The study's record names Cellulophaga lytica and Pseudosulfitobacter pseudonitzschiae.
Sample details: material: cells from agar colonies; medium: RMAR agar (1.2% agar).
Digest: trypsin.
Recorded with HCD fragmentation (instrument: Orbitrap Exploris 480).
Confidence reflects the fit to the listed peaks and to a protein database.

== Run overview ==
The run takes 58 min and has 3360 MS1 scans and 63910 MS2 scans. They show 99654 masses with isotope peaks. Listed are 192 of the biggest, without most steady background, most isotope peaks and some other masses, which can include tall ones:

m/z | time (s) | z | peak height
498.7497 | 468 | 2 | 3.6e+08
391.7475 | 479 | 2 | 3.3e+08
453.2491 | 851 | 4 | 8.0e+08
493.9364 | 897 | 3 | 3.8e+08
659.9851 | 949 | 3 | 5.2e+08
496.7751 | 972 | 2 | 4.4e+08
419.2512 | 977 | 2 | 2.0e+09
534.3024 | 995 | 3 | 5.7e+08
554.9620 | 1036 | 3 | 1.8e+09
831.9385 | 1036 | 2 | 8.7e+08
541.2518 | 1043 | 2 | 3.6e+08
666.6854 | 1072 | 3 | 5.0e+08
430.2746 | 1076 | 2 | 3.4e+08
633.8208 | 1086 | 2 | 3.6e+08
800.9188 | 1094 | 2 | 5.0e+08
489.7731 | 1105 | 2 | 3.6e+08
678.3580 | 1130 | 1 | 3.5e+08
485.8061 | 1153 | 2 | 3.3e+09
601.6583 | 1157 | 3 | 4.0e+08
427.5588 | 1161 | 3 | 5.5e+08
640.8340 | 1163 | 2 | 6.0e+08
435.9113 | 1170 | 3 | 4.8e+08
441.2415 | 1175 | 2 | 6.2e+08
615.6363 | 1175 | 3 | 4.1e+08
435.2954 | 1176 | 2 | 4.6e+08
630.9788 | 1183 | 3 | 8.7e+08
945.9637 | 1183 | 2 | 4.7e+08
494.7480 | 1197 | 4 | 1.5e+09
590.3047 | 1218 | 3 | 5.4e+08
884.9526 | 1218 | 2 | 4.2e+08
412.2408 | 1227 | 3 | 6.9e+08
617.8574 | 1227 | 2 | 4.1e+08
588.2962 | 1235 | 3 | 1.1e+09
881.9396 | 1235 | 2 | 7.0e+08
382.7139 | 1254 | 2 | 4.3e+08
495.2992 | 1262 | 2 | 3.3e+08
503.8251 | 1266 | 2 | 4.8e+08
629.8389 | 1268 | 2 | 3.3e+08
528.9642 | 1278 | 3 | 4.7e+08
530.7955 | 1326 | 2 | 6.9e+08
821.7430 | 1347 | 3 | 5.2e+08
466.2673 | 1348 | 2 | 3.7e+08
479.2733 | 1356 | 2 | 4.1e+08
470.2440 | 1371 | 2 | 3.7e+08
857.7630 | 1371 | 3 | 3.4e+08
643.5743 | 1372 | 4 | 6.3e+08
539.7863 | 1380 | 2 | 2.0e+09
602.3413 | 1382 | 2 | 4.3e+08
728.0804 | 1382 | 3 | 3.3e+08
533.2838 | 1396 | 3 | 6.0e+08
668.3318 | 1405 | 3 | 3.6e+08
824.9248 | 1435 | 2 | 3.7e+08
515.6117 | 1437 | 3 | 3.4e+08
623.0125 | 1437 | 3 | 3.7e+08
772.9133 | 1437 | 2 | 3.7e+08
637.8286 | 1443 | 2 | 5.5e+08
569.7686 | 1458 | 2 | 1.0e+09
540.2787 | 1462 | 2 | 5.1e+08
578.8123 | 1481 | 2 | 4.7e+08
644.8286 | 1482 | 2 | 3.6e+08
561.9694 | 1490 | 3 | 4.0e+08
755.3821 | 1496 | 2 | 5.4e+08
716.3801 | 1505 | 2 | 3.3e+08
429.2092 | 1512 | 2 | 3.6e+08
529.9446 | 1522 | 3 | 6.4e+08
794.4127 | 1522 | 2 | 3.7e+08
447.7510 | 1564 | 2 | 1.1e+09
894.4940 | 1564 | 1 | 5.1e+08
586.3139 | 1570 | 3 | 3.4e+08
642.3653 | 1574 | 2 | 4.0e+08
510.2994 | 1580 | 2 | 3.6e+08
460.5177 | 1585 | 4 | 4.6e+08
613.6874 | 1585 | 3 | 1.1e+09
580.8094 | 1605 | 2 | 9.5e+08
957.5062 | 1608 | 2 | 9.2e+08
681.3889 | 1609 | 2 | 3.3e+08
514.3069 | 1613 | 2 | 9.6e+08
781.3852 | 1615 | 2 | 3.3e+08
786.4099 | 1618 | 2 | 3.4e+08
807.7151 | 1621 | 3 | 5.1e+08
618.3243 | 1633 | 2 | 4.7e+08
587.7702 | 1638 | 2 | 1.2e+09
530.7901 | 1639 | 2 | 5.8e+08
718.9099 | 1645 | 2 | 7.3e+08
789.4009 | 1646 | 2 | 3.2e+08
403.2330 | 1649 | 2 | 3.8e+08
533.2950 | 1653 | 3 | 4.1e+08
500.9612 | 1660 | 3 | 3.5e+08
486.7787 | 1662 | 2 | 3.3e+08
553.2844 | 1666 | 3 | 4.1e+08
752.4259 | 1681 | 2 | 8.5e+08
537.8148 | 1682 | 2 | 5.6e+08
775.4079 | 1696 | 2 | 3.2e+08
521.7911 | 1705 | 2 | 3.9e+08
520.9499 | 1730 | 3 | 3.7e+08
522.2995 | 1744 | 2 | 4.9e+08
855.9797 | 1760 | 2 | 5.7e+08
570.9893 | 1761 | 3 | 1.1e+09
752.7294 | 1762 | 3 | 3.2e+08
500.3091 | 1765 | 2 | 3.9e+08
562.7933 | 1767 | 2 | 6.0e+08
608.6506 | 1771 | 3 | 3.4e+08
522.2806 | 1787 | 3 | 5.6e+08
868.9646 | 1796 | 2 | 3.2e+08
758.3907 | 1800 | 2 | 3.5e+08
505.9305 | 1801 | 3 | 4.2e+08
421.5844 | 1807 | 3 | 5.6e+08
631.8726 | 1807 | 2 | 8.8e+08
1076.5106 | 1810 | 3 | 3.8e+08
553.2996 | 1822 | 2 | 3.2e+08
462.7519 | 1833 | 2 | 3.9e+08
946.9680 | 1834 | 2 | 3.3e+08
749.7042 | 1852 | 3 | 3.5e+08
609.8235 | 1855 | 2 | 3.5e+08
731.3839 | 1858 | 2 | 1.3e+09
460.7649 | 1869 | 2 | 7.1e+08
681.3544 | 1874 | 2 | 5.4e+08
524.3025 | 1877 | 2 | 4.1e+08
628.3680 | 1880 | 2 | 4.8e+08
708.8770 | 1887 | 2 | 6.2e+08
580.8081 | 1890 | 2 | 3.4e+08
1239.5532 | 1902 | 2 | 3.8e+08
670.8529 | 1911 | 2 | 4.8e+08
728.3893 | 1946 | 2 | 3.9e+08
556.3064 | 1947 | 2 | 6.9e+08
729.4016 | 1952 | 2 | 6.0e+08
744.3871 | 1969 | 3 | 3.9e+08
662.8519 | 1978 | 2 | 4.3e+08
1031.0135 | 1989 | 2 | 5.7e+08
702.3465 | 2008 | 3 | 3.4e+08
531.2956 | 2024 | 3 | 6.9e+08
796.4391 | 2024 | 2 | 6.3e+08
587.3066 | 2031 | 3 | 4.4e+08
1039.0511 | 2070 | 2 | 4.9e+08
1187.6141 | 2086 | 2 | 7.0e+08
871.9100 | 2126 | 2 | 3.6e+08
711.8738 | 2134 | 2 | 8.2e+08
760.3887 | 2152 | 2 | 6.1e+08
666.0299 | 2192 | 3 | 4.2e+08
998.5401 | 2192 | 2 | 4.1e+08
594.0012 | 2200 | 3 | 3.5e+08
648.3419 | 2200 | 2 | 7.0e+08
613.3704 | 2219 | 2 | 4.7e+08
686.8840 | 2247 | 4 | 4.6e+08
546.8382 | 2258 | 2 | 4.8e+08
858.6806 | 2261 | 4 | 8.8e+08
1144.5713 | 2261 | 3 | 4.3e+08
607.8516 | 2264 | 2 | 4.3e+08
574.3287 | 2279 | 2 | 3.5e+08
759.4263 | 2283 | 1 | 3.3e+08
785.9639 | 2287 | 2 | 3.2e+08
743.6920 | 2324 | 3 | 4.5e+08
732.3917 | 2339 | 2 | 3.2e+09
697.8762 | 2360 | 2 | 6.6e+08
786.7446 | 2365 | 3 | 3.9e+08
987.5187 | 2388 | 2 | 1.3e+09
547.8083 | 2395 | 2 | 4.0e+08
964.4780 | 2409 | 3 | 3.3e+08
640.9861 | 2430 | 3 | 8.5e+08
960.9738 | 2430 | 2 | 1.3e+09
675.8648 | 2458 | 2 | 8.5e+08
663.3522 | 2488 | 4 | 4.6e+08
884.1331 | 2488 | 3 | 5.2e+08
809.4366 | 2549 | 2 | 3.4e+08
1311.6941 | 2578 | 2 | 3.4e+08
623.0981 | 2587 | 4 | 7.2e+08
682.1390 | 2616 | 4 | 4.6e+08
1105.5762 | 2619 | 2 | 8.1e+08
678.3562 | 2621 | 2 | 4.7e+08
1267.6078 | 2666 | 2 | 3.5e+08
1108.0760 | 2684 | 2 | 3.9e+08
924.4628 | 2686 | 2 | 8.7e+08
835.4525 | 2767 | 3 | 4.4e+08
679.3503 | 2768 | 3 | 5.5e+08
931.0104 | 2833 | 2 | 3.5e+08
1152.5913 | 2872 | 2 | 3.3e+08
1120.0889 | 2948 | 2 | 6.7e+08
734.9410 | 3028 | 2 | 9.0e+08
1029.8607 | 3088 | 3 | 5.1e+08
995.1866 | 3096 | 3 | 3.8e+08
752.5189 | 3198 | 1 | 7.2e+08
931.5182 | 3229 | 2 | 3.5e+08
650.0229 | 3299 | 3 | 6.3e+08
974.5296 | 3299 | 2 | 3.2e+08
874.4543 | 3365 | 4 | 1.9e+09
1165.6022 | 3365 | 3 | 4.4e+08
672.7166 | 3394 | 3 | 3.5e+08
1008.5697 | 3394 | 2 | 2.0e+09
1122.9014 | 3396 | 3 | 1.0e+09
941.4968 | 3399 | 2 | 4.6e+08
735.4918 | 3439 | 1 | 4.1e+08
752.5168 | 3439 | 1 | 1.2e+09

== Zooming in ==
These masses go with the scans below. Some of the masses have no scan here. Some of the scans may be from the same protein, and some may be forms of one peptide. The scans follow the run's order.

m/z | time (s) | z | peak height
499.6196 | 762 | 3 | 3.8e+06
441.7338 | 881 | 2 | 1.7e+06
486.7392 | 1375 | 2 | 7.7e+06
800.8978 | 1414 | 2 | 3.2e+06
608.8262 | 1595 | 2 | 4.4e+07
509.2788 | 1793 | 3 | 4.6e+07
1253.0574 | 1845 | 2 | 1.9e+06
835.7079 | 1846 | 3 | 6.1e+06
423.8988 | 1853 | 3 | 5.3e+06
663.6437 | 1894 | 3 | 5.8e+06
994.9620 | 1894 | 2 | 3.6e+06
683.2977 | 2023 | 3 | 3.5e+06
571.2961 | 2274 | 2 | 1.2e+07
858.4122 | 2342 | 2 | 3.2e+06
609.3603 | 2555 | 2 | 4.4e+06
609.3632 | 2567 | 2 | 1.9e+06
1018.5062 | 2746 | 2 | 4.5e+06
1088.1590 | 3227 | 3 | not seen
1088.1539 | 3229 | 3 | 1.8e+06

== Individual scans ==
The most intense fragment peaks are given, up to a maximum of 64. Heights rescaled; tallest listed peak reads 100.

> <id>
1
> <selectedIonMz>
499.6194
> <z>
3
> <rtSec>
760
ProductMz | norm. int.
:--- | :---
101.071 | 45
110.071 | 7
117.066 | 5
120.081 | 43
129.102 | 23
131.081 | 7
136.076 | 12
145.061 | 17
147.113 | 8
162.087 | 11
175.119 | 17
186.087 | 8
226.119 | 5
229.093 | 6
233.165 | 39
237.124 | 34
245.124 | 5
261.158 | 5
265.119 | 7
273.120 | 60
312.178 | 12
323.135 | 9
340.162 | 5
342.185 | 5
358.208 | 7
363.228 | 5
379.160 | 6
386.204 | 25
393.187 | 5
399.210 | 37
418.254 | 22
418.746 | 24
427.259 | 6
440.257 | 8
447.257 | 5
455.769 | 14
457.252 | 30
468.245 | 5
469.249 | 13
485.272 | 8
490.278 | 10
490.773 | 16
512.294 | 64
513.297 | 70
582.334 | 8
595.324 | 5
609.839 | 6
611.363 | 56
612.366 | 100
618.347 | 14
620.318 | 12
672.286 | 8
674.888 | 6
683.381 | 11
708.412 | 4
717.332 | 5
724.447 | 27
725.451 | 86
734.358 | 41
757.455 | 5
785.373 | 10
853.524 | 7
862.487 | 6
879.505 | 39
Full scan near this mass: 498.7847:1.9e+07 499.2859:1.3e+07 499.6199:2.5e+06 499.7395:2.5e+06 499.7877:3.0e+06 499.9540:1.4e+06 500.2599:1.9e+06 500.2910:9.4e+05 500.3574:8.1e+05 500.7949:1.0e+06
Fragment annotation: {"y1": 147.113, "y4": 469.249, "y5": 582.334, "y6": 683.381, "y8": 879.505, "y8^2+": 440.257, "y11^2+": 618.347, "y12^2+": 674.888, "b2": 261.158, "y1-18": 129.102, "y8-17": 862.487, "y11-17^2+": 609.839, "a2": 233.165, "H immonium": 110.071, "F immonium": 120.081}
Matches:
1. FINNKPVTIANHK isolated at M+1 (confidence 90%)

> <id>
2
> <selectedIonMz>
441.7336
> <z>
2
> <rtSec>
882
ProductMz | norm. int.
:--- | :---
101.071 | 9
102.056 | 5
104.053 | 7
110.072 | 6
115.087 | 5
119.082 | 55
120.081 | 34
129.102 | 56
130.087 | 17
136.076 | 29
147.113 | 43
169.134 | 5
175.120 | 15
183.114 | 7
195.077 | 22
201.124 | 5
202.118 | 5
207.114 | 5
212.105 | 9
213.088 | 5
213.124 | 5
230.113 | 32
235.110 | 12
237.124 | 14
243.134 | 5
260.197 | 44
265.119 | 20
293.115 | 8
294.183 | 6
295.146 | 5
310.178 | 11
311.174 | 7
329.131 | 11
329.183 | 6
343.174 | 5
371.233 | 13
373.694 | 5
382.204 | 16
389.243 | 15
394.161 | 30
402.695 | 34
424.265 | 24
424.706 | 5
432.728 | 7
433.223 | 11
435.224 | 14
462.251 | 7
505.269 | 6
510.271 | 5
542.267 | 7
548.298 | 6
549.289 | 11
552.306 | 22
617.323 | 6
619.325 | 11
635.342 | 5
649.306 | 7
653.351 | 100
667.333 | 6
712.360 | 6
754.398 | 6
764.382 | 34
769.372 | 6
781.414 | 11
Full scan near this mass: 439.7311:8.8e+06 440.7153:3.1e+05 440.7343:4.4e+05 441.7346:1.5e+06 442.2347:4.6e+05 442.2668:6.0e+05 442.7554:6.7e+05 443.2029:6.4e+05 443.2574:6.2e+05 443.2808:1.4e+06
Fragment annotation: {"y1": 147.113, "y2": 260.197, "y3": 389.243, "y4": 552.306, "y5": 653.351, "y6": 781.414, "b2": 230.113, "y1-18": 129.102, "y1-17": 130.087, "y3-18": 371.233, "y5-18": 635.342, "y6-17": 764.382, "y6-18^2+": 382.204, "b2-18": 212.105, "b2-17": 213.088, "a2": 202.118, "p-18^2+": 432.728, "p-17^2+": 433.223, "internal-TY-28": 237.124, "internal-EL": 243.134, "internal-TY": 265.119, "internal-YE": 293.115, "internal-TYE": 394.161, "Q immonium": 101.071, "E immonium": 102.056, "Y immonium": 136.076}
Matches:
1. TQTYELK (confidence 99%)

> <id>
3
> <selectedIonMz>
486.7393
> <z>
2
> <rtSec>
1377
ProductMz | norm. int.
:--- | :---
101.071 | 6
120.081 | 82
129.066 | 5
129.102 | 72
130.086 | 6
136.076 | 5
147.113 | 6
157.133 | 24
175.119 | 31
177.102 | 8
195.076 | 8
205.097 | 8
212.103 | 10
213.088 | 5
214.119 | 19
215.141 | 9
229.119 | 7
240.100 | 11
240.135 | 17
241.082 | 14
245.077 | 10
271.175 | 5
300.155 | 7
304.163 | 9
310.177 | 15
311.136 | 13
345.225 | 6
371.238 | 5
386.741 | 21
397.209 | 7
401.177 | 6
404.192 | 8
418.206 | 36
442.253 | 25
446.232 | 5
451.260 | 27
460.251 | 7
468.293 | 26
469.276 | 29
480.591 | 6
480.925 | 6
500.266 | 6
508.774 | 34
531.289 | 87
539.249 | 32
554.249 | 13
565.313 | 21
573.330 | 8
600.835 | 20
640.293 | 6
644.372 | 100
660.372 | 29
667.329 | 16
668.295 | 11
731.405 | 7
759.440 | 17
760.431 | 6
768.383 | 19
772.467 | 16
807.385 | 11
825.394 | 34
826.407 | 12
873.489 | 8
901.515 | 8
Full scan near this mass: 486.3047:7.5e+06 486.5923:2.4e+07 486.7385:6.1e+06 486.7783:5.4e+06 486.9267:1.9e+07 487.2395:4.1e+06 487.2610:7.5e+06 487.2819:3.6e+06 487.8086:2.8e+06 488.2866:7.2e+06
Fragment annotation: {"y1": 147.113, "y2": 310.177, "y4": 554.249, "y5": 667.329, "y6": 768.383, "y7": 825.394, "b2": 205.097, "y1-18": 129.102, "y1-17": 130.086, "y7-18": 807.385, "y7-18^2+": 404.192, "a2": 177.102, "F immonium": 120.081, "Y immonium": 136.076}
Matches:
1. FGTLDEYK (confidence 99%)
Looks chimeric with: VNVSLDVAR [z=2] - y1 175.119, b2 214.119, y3 345.225, y4 460.251, y6 660.372, y7 759.440

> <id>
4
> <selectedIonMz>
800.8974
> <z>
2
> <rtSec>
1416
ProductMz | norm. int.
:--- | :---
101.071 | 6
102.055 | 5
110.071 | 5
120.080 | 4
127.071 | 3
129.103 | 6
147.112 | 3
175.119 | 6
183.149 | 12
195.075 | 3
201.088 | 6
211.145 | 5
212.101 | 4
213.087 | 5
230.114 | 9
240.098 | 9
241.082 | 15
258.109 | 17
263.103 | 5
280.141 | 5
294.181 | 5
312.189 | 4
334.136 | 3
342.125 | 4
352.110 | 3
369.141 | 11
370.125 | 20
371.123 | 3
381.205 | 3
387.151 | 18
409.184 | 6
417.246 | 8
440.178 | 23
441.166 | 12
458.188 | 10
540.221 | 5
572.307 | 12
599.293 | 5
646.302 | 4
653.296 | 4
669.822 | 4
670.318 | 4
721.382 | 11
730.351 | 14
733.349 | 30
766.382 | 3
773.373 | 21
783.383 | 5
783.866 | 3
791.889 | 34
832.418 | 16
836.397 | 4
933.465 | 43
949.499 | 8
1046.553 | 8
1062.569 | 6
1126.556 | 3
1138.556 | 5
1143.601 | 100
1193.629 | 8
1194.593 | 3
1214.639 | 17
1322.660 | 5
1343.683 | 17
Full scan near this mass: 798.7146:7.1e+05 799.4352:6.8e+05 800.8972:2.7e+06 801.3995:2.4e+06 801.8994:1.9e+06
Fragment annotation: {"y1": 175.119, "y3": 417.246, "y6": 733.349, "y7": 832.418, "y8": 933.465, "y9": 1046.553, "y10": 1143.601, "y10^2+": 572.307, "y11": 1214.639, "y12": 1343.683, "b2": 258.109, "b3": 387.151, "b4": 458.188, "b2-18": 240.098, "b2-17": 241.082, "b3-18": 369.141, "b3-17": 370.125, "b4-18": 440.178, "b4-17": 441.166, "a1": 101.071, "a2": 230.114, "p-18^2+": 791.889, "internal-PI-28": 183.149, "internal-EA": 201.088, "internal-PI": 211.145, "E immonium": 102.055}
Matches:
1. QEEAPITVSNDIER (confidence 99%)

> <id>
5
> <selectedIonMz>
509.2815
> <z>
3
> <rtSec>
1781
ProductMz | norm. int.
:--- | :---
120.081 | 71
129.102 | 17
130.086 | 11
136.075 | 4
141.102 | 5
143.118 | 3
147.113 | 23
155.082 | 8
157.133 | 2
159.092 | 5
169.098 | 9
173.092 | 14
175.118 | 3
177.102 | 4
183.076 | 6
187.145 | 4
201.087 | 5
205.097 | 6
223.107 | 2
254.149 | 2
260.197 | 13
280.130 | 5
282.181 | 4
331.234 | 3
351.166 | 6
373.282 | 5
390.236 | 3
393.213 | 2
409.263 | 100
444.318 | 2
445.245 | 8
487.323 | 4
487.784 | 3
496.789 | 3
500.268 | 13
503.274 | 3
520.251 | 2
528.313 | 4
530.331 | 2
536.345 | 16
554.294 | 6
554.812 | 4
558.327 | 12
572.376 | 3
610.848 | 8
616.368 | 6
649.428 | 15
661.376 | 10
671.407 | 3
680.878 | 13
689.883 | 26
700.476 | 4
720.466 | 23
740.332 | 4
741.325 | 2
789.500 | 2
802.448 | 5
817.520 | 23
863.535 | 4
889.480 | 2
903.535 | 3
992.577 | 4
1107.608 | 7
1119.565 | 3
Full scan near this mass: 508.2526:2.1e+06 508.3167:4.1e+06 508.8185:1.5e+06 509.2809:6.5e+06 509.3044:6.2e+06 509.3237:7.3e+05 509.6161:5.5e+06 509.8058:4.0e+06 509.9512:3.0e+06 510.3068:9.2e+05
Compared with scan 3, the neutral mass is about 553.36 Da heavier. Recurring here: scan 3's b2 and y1. Moved by the same mass: scan 3's y2 to 863.535 (y7 here), y4 to 1107.608 (y9 here).
Fragment annotation: {"y1": 147.113, "y2": 260.197, "y3": 331.234, "y4": 444.318, "y5": 572.376, "y6": 700.476, "y7": 863.535, "y8": 992.577, "y8^2+": 496.789, "y9": 1107.608, "y10^2+": 610.848, "y11^2+": 661.376, "y12^2+": 689.883, "b2": 205.097, "y1-18": 129.102, "y1-17": 130.086, "y8-18^2+": 487.784, "y12-18^2+": 680.878, "a2": 177.102, "p-18^3+": 503.274, "F immonium": 120.081, "Y immonium": 136.075}
Matches:
1. FGTLDEYKQLAIK (confidence 99%)
Looks chimeric with: EAPAIYIIK [z=2] - b2 201.087, y3 373.282, y4 536.345, y5 649.428, y6 720.466, y7 817.520

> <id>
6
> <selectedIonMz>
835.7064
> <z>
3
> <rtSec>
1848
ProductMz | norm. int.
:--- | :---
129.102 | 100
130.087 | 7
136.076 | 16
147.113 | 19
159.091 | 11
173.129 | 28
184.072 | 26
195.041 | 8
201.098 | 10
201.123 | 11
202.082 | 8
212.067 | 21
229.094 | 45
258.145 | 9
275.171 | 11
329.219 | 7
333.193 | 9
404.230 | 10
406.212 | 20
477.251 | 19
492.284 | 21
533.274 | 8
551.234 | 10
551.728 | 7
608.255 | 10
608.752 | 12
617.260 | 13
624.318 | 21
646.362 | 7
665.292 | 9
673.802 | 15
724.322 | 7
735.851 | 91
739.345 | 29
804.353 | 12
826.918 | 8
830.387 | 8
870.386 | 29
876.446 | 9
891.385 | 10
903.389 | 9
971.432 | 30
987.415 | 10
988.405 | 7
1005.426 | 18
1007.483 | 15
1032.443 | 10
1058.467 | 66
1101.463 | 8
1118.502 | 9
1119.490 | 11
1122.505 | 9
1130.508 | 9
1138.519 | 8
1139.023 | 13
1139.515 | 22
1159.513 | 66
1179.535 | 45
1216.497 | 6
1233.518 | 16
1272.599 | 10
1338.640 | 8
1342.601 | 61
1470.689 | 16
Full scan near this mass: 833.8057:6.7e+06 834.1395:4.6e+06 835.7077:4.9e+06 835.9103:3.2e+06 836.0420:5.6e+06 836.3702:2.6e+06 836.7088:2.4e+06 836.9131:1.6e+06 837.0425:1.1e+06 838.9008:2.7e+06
Fragment annotation: {"y1": 147.113, "y2": 275.171, "y3": 406.212, "y4": 477.251, "y5": 624.318, "y6": 739.345, "y7": 870.386, "y8": 971.432, "y9": 1058.467, "y10": 1159.513, "y11": 1272.599, "y20^2+": 1139.023, "b2": 229.094, "b8": 903.389, "b9": 1032.443, "b11": 1233.518, "b11^2+": 617.260, "b12^2+": 673.802, "b13^2+": 724.322, "y1-18": 129.102, "y1-17": 130.087, "y2-17": 258.145, "y20-17^2+": 1130.508, "b2-17": 212.067, "b10-18": 1101.463, "b10-18^2+": 551.234, "b10-17^2+": 551.728, "b11-17": 1216.497, "b11-18^2+": 608.255, "b11-17^2+": 608.752, "a2": 201.098, "internal-SN-18": 184.072, "internal-SN": 202.082, "Y immonium": 136.076, "y20^2+ M+1": 1139.515}
Matches:
1. NNPNKDGYESNLTSTMDFAMQK (confidence 99%)
Looks chimeric with: TVKYGDMTELEAWK [z=2] - b2 201.123, b3 329.219, y2 333.193, y3 404.230, b4 492.284, y4 533.274, y7 876.446, y8 1007.483, y10 1179.535, y11 1342.601, y12 1470.689

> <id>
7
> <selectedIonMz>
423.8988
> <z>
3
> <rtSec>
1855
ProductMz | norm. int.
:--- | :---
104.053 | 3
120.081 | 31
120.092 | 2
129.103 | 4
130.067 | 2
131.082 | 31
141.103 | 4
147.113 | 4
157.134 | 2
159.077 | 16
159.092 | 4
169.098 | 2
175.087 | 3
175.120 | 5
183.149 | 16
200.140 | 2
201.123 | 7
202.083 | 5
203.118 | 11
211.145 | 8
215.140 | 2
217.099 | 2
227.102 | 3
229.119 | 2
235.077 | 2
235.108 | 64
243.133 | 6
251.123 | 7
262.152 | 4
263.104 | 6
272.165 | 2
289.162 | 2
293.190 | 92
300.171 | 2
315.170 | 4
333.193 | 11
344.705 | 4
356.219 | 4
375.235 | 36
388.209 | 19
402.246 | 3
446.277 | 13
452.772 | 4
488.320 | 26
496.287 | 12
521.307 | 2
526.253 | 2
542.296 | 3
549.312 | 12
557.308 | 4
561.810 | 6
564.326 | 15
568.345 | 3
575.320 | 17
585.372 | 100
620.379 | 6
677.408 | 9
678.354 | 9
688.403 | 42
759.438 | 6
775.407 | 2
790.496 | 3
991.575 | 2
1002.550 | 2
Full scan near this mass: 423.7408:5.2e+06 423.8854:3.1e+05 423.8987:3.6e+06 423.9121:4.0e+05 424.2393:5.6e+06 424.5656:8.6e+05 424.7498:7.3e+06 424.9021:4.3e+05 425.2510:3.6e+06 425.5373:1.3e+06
Fragment annotation: {"y1": 147.113, "y4": 564.326, "y5": 677.408, "y6": 790.496, "y7^2+": 452.772, "y8": 991.575, "y8^2+": 496.287, "y9^2+": 561.810, "y1-18": 129.103, "a2": 251.123, "M immonium": 104.053, "F immonium": 120.081}
Matches:
1. FMSNLLNFRK (confidence 90%)
Looks chimeric with: SALELWK [z=2] - b2 159.077, y2 333.193, y3 446.277, y4 575.320, y5 688.403, y6 759.438

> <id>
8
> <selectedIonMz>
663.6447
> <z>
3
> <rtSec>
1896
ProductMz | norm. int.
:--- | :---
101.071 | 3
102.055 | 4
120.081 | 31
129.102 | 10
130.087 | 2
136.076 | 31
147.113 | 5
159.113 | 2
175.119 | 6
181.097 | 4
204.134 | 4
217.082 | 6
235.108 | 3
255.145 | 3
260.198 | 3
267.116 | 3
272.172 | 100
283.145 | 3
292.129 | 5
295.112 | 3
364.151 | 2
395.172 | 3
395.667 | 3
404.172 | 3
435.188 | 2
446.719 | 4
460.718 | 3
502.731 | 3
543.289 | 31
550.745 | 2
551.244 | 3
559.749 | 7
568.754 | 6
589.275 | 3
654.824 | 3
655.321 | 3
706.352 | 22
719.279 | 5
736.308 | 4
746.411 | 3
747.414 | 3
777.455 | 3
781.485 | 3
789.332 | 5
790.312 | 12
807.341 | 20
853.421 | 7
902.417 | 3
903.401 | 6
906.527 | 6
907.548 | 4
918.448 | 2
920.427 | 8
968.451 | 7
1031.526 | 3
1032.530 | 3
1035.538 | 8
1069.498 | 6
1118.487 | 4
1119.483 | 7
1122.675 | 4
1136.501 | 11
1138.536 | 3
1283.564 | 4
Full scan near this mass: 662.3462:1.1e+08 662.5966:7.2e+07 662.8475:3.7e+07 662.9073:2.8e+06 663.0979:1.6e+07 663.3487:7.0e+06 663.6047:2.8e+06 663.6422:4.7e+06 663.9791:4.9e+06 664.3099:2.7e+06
Fragment annotation: {"y1": 175.119, "y2": 272.172, "y5": 543.289, "y6": 706.352, "y7": 853.421, "y8": 968.451, "y9": 1069.498, "b6": 736.308, "b7": 807.341, "b7^2+": 404.172, "b8": 920.427, "b8^2+": 460.718, "b10": 1136.501, "b10^2+": 568.754, "b11": 1283.564, "y2-17": 255.145, "b6-17": 719.279, "b7-18": 789.332, "b7-17": 790.312, "b7-18^2+": 395.172, "b8-18": 902.417, "b8-17": 903.401, "b9-17^2+": 502.731, "b10-18": 1118.487, "b10-17": 1119.483, "b10-18^2+": 559.749, "a1": 101.071, "internal-TD": 217.082, "internal-YA": 235.108, "internal-GYA": 292.129, "internal-TDF": 364.151, "internal-YGVD": 435.188, "F immonium": 120.081, "Y immonium": 136.076}
Matches:
1. QSYHGYAITDFYGVDPR (confidence 99%)

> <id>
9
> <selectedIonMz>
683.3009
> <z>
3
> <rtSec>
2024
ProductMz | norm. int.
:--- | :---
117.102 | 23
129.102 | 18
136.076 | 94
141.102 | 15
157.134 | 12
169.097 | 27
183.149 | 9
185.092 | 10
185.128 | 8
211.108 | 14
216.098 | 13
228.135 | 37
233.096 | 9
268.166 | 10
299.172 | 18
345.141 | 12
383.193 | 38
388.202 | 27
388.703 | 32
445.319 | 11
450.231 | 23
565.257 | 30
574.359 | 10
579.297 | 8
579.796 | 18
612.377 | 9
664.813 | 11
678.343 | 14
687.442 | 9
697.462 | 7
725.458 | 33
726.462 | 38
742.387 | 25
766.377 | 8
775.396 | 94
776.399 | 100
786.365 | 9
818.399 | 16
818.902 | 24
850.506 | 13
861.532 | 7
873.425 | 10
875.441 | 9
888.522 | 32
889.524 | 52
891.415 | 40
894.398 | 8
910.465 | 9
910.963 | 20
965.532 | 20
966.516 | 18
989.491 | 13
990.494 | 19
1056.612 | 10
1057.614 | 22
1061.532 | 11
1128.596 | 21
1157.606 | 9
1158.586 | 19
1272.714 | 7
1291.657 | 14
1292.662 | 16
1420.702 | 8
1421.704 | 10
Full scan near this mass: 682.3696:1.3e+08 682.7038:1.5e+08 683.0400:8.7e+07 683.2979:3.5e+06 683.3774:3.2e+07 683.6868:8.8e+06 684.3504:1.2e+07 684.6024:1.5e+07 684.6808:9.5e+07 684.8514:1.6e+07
Fragment annotation: {"y6": 742.387, "y7": 873.425, "y11^2+": 664.813, "y13^2+": 786.365, "y15^2+": 894.398, "a2": 233.096}
Matches:
1. EMTDGWFGNHMPDLNQR (confidence 90%)
Looks chimeric with: VQAISQEYYDYLEGLKK [z=3] - b2 228.135, b3 299.172, y5 574.359, y6 687.442, y7 850.506, y8 965.532, y9 1128.596, y10 1291.657, y11 1420.702

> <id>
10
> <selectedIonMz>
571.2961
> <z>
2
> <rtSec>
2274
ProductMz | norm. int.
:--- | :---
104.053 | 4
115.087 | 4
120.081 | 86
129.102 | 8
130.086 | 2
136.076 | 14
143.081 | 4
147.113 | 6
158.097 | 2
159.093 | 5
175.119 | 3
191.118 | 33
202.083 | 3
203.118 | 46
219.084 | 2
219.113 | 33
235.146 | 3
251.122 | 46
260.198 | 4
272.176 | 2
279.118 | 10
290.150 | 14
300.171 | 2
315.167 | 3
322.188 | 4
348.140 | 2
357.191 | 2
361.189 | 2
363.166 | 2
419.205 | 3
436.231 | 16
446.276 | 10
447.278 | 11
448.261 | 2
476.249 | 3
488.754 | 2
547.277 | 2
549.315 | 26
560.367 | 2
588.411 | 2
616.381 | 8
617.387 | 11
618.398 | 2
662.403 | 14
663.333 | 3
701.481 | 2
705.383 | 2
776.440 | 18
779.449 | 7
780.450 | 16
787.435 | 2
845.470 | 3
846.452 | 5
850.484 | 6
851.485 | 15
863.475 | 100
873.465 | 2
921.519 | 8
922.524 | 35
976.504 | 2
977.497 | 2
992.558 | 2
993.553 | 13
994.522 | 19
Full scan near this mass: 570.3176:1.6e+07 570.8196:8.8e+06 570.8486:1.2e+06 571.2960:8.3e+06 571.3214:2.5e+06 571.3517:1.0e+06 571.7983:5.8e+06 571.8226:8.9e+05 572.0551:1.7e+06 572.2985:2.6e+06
Compared with scan 7, this peptide measures about 128.10 Da lighter. Shifted by that mass: scan 7's y4 to 436.231 (y3 here), y5 to 549.315 (y4 here), y6 to 662.403 (y5 here), y8 to 863.475 (y7 here).
Fragment annotation: {"y1": 175.119, "y2": 322.188, "y3": 436.231, "y4": 549.315, "y5": 662.403, "y6": 776.440, "y7": 863.475, "y8": 994.522, "b2": 279.118, "y3-17": 419.205, "y7-18": 845.470, "y7-17": 846.452, "y8-18": 976.504, "y8-17": 977.497, "y8-18^2+": 488.754, "b3-18": 348.140, "a2": 251.122, "internal-SN": 202.083, "internal-SNL": 315.167, "M immonium": 104.053, "F immonium": 120.081}
Matches:
1. FMSNLLNFR (confidence 99%)
Looks chimeric with: FAAAYGIWLK [z=2] - y1 147.113, b2 219.113, y2 260.198, b3 290.150, b4 361.189, y3 446.276, y5 616.381, y6 779.449, y7 850.484, y8 921.519, y9 992.558

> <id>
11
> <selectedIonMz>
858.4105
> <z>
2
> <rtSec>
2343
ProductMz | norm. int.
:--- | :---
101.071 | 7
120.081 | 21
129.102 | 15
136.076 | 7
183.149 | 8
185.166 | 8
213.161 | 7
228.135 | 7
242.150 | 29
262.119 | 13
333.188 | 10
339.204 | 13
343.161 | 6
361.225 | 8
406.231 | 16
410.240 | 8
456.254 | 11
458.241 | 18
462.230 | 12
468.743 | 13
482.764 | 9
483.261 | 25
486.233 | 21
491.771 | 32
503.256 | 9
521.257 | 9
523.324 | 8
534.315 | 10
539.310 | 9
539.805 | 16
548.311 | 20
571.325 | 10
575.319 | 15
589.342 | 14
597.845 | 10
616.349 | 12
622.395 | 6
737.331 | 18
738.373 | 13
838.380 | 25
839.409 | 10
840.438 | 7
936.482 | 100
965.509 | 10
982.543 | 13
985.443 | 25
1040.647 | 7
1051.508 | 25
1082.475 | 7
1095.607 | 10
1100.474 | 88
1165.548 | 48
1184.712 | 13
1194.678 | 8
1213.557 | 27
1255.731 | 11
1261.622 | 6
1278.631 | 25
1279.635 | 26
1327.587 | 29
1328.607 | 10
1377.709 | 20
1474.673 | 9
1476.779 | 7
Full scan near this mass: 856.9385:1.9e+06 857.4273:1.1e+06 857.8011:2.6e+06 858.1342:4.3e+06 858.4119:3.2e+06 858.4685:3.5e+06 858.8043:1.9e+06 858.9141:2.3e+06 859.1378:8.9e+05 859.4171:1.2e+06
Fragment annotation: {"y4": 406.231, "y5": 521.257, "y7": 737.331, "y8": 838.380, "y9": 985.443, "y10": 1100.474, "y11": 1213.557, "y12": 1327.587, "y13": 1474.673, "b3": 242.150, "b5": 503.256, "b6": 616.349, "y1-18": 129.102, "y10-18": 1082.475, "b5-17": 486.233, "a2": 101.071, "internal-NID": 343.161, "F immonium": 120.081}
Matches:
1. AGLFNIDFTSEDGTTK (confidence 99%)
Looks chimeric with: QKTNTPLQALVVLNDPTYIEASR [z=3] - y3 333.188, y4 462.230, y5 575.319, y6 738.373, y8 936.482, y9 1051.508, y10 1165.548, b11 1194.678, y11 1278.631, y12 1377.709, y13 1476.779

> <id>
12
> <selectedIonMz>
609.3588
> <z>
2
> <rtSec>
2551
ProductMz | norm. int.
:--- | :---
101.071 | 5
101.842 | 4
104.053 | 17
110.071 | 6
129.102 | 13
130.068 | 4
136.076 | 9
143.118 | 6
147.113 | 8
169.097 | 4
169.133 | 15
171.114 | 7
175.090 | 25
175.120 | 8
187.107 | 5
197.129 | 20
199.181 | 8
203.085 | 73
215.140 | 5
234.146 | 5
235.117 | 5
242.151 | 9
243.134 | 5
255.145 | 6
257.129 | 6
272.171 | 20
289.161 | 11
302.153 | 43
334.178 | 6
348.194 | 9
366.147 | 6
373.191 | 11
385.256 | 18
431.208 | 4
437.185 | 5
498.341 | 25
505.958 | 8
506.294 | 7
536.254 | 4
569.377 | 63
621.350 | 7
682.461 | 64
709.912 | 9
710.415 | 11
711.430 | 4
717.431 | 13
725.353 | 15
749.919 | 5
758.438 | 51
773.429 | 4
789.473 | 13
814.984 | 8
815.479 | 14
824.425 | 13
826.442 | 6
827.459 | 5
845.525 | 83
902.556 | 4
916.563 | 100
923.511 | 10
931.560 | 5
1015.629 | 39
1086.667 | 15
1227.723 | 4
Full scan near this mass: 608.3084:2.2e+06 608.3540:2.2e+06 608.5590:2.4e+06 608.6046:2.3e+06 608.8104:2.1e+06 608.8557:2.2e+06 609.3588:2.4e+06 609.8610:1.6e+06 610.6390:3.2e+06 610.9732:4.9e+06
Fragment annotation: {"y1": 175.120, "y2": 272.171, "y3": 385.256, "y4": 498.341, "y5": 569.377, "y6": 682.461, "y7": 845.525, "y8": 916.563, "y9": 1015.629, "y10": 1086.667, "b2": 203.085, "b3": 302.153, "b4": 373.191, "b5": 536.254, "y2-17": 255.145, "a2": 175.090, "internal-AV-28": 143.118, "internal-AV": 171.114, "internal-AVA": 242.151, "internal-VAY": 334.178, "internal-AYL": 348.194, "M immonium": 104.053, "Y immonium": 136.076}
Matches:
1. MAVAYLALLPR (confidence 99%)
Looks chimeric with: NRPIEDVVISTIEIVK [z=3] - y1 147.113, b6 725.353, y7 789.473, b7 824.425, y8 902.556

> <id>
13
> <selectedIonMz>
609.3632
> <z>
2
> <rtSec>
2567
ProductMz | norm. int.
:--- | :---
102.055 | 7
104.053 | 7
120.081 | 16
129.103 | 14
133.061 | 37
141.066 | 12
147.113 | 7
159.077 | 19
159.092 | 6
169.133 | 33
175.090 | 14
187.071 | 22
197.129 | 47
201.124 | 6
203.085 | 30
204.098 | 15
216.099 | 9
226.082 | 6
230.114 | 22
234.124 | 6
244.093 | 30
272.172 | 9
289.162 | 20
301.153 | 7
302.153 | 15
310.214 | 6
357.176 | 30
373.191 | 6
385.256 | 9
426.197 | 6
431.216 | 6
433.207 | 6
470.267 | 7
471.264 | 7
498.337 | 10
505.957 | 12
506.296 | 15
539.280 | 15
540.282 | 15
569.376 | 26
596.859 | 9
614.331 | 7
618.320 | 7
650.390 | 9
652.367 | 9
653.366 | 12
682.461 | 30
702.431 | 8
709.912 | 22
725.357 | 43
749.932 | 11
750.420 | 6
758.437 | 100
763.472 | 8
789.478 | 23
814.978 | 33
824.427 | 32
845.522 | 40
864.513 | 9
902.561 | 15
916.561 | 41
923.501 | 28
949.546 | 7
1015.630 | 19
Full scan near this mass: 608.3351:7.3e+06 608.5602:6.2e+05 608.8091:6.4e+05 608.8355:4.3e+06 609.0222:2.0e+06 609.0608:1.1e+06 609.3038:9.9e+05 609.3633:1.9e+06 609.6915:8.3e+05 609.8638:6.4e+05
Same precursor as scan 12 and at about the same time. The peaks in common include that scan's y2, y3, y4, y5, y6, y7, y8 and y9.
Fragment annotation: {"y2": 272.172, "y3": 385.256, "y4": 498.337, "y5": 569.376, "y6": 682.461, "y7": 845.522, "y8": 916.561, "y9": 1015.630, "b2": 203.085, "b3": 302.153, "b4": 373.191, "a2": 175.090, "M immonium": 104.053}
Matches:
1. MAVAYLALLPR (confidence 90%)

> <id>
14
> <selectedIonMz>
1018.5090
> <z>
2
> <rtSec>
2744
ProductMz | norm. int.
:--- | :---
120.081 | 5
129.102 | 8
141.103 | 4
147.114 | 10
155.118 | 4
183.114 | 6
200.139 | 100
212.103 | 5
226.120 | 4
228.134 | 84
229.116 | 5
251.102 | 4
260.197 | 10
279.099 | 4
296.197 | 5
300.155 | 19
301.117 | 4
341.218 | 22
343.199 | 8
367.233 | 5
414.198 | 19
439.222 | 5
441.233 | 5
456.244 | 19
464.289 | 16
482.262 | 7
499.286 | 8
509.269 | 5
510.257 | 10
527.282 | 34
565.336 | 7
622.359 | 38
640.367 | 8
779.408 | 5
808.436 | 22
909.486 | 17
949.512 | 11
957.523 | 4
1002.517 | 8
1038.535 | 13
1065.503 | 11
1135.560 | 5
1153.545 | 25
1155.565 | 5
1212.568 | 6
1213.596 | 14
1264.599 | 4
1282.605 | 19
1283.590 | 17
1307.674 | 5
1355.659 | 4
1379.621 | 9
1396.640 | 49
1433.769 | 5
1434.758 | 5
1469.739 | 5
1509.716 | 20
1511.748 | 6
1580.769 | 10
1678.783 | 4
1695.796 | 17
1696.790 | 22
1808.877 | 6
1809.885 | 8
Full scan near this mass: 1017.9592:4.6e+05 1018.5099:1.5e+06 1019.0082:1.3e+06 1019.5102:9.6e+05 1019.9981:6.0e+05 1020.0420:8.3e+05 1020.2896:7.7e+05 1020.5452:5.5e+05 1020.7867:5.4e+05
Fragment annotation: {"y1": 147.114, "y2": 260.197, "y4": 464.289, "y5": 565.336, "y6": 622.359, "y7": 808.436, "y8": 909.486, "y9": 1038.535, "y10": 1153.545, "y11": 1282.605, "y12": 1396.640, "y13": 1509.716, "y14": 1580.769, "y15": 1695.796, "y16": 1808.877, "b2": 228.134, "b3": 341.218, "b4": 456.244, "b5": 527.282, "b6": 640.367, "y1-18": 129.102, "y10-18": 1135.560, "y11-18": 1264.599, "y12-17": 1379.621, "y15-17": 1678.783, "b4-17": 439.222, "b5-18": 509.269, "b5-17": 510.257, "a2": 200.139, "a5": 499.286, "internal-IDA": 300.155, "internal-DALN": 414.198, "F immonium": 120.081, "y15 M+1": 1696.790, "y16 M+1": 1809.885}
Matches:
1. NIIDALNEDETWGTGFIK (confidence 99%)

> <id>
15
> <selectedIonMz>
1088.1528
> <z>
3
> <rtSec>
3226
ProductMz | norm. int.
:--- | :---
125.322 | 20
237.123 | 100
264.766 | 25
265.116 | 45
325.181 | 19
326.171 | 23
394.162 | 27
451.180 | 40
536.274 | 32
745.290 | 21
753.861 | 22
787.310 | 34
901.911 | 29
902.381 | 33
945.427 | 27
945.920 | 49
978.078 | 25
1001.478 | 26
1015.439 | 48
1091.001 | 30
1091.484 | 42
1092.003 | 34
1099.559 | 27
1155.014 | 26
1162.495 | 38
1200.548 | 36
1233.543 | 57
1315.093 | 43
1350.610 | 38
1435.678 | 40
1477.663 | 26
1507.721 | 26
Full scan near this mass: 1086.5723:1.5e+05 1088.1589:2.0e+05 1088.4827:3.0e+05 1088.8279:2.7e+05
Fragment annotation: {"y6": 787.310, "y8": 1015.439, "y9": 1162.495, "y10": 1233.543, "y12": 1477.663, "y15^2+": 901.911, "y16^2+": 945.427, "y18^2+": 1091.001, "b2": 265.116, "b3": 394.162, "b4": 451.180, "a2": 237.123, "internal-PID": 326.171}
Matches:
1. TYEGLANDFAYQSPIDIMAFLDNHDMDR (confidence 90%)

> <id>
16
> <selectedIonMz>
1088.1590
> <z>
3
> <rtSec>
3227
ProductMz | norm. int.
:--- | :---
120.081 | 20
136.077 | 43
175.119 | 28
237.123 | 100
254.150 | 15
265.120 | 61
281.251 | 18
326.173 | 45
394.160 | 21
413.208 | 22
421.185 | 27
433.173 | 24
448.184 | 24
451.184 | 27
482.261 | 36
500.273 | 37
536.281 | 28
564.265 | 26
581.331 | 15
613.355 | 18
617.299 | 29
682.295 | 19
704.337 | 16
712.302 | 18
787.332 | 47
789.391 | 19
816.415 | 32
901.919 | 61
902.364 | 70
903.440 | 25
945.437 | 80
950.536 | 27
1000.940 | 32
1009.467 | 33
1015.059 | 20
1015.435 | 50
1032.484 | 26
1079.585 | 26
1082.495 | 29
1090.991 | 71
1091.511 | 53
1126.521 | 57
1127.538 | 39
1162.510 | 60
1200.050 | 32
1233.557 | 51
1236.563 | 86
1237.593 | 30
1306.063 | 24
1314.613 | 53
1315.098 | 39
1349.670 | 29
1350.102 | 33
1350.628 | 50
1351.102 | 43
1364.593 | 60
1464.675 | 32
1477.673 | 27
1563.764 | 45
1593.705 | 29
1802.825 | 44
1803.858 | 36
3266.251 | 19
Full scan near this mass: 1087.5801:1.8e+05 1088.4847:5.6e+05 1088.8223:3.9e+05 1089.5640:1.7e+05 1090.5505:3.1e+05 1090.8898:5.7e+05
The same precursor as scan 15 and at about the same time. Shared peaks include that scan's b4, y8, y9, y10, y12, y15^2+, y16^2+ and y18^2+.
Fragment annotation: {"y1": 175.119, "y3": 421.185, "y6": 787.332, "y7": 902.364, "y8": 1015.435, "y9": 1162.510, "y10": 1233.557, "y11": 1364.593, "y12": 1477.673, "y15": 1802.825, "y15^2+": 901.919, "y16^2+": 945.437, "y17^2+": 1009.467, "y18^2+": 1090.991, "y19^2+": 1126.521, "y20^2+": 1200.050, "y23^2+": 1350.102, "b2": 265.120, "b3": 394.160, "b4": 451.184, "b5": 564.265, "b10": 1082.495, "y17-17^2+": 1000.940, "y22-17^2+": 1306.063, "b4-18": 433.173, "b6-18": 617.299, "a2": 237.123, "internal-PID": 326.173, "internal-SPID": 413.208, "internal-ANDF": 448.184, "F immonium": 120.081, "Y immonium": 136.077}
Matches:
1. TYEGLANDFAYQSPIDIMAFLDNHDMDR (confidence 99%)
Looks chimeric with: SLLDAIVDLGFESPSEVQEK [z=2] - b5 500.273, b6 613.355, y7 816.415, y9 1032.484, y12 1349.670, y14 1563.764

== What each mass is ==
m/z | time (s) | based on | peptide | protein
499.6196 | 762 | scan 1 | FINNKPVTIANHK isolated at M+1 | Alpha amylase catalytic region (F0RHH5)
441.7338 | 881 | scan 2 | TQTYELK | Alpha amylase catalytic region (F0RHH5)
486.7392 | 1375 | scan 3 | FGTLDEYK | Alpha amylase catalytic region (F0RHH5)
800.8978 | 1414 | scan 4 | QEEAPITVSNDIER | Alpha amylase catalytic region (F0RHH5)
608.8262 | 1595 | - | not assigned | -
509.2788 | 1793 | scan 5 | FGTLDEYKQLAIK | Alpha amylase catalytic region (F0RHH5)
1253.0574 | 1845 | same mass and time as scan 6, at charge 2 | NNPNKDGYESNLTSTMDFAMQK | Alpha amylase catalytic region (F0RHH5)
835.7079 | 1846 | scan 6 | NNPNKDGYESNLTSTMDFAMQK | Alpha amylase catalytic region (F0RHH5)
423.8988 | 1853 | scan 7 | FMSNLLNFRK | Alpha amylase catalytic region (F0RHH5)
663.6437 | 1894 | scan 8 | QSYHGYAITDFYGVDPR | Alpha amylase catalytic region (F0RHH5)
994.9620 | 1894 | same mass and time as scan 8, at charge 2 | QSYHGYAITDFYGVDPR | Alpha amylase catalytic region (F0RHH5)
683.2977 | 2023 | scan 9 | EMTDGWFGNHMPDLNQR | Alpha amylase catalytic region (F0RHH5)
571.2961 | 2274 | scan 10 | FMSNLLNFR | Alpha amylase catalytic region (F0RHH5)
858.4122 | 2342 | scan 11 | AGLFNIDFTSEDGTTK | Alpha amylase catalytic region (F0RHH5)
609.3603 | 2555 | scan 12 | MAVAYLALLPR | Alpha amylase catalytic region (F0RHH5)
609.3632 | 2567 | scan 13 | MAVAYLALLPR | Alpha amylase catalytic region (F0RHH5)
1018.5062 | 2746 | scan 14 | NIIDALNEDETWGTGFIK | Alpha amylase catalytic region (F0RHH5)
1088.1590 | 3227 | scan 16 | TYEGLANDFAYQSPIDIMAFLDNHDMDR | Alpha amylase catalytic region (F0RHH5)
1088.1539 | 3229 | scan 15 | TYEGLANDFAYQSPIDIMAFLDNHDMDR | Alpha amylase catalytic region (F0RHH5)

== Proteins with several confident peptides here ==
- Scans 1, 2, 3, 4, 5, 6, 7, 8, 9, 10, 11, 12, 13, 14, 15 and 16: 14 peptides of Alpha amylase catalytic region (Celly_2424, F0RHH5). These scans cover residues 27-40, 102-124, 212-241, 280-292, 308-324, 395-462, 476-486 and 541-550 of its 641 residues.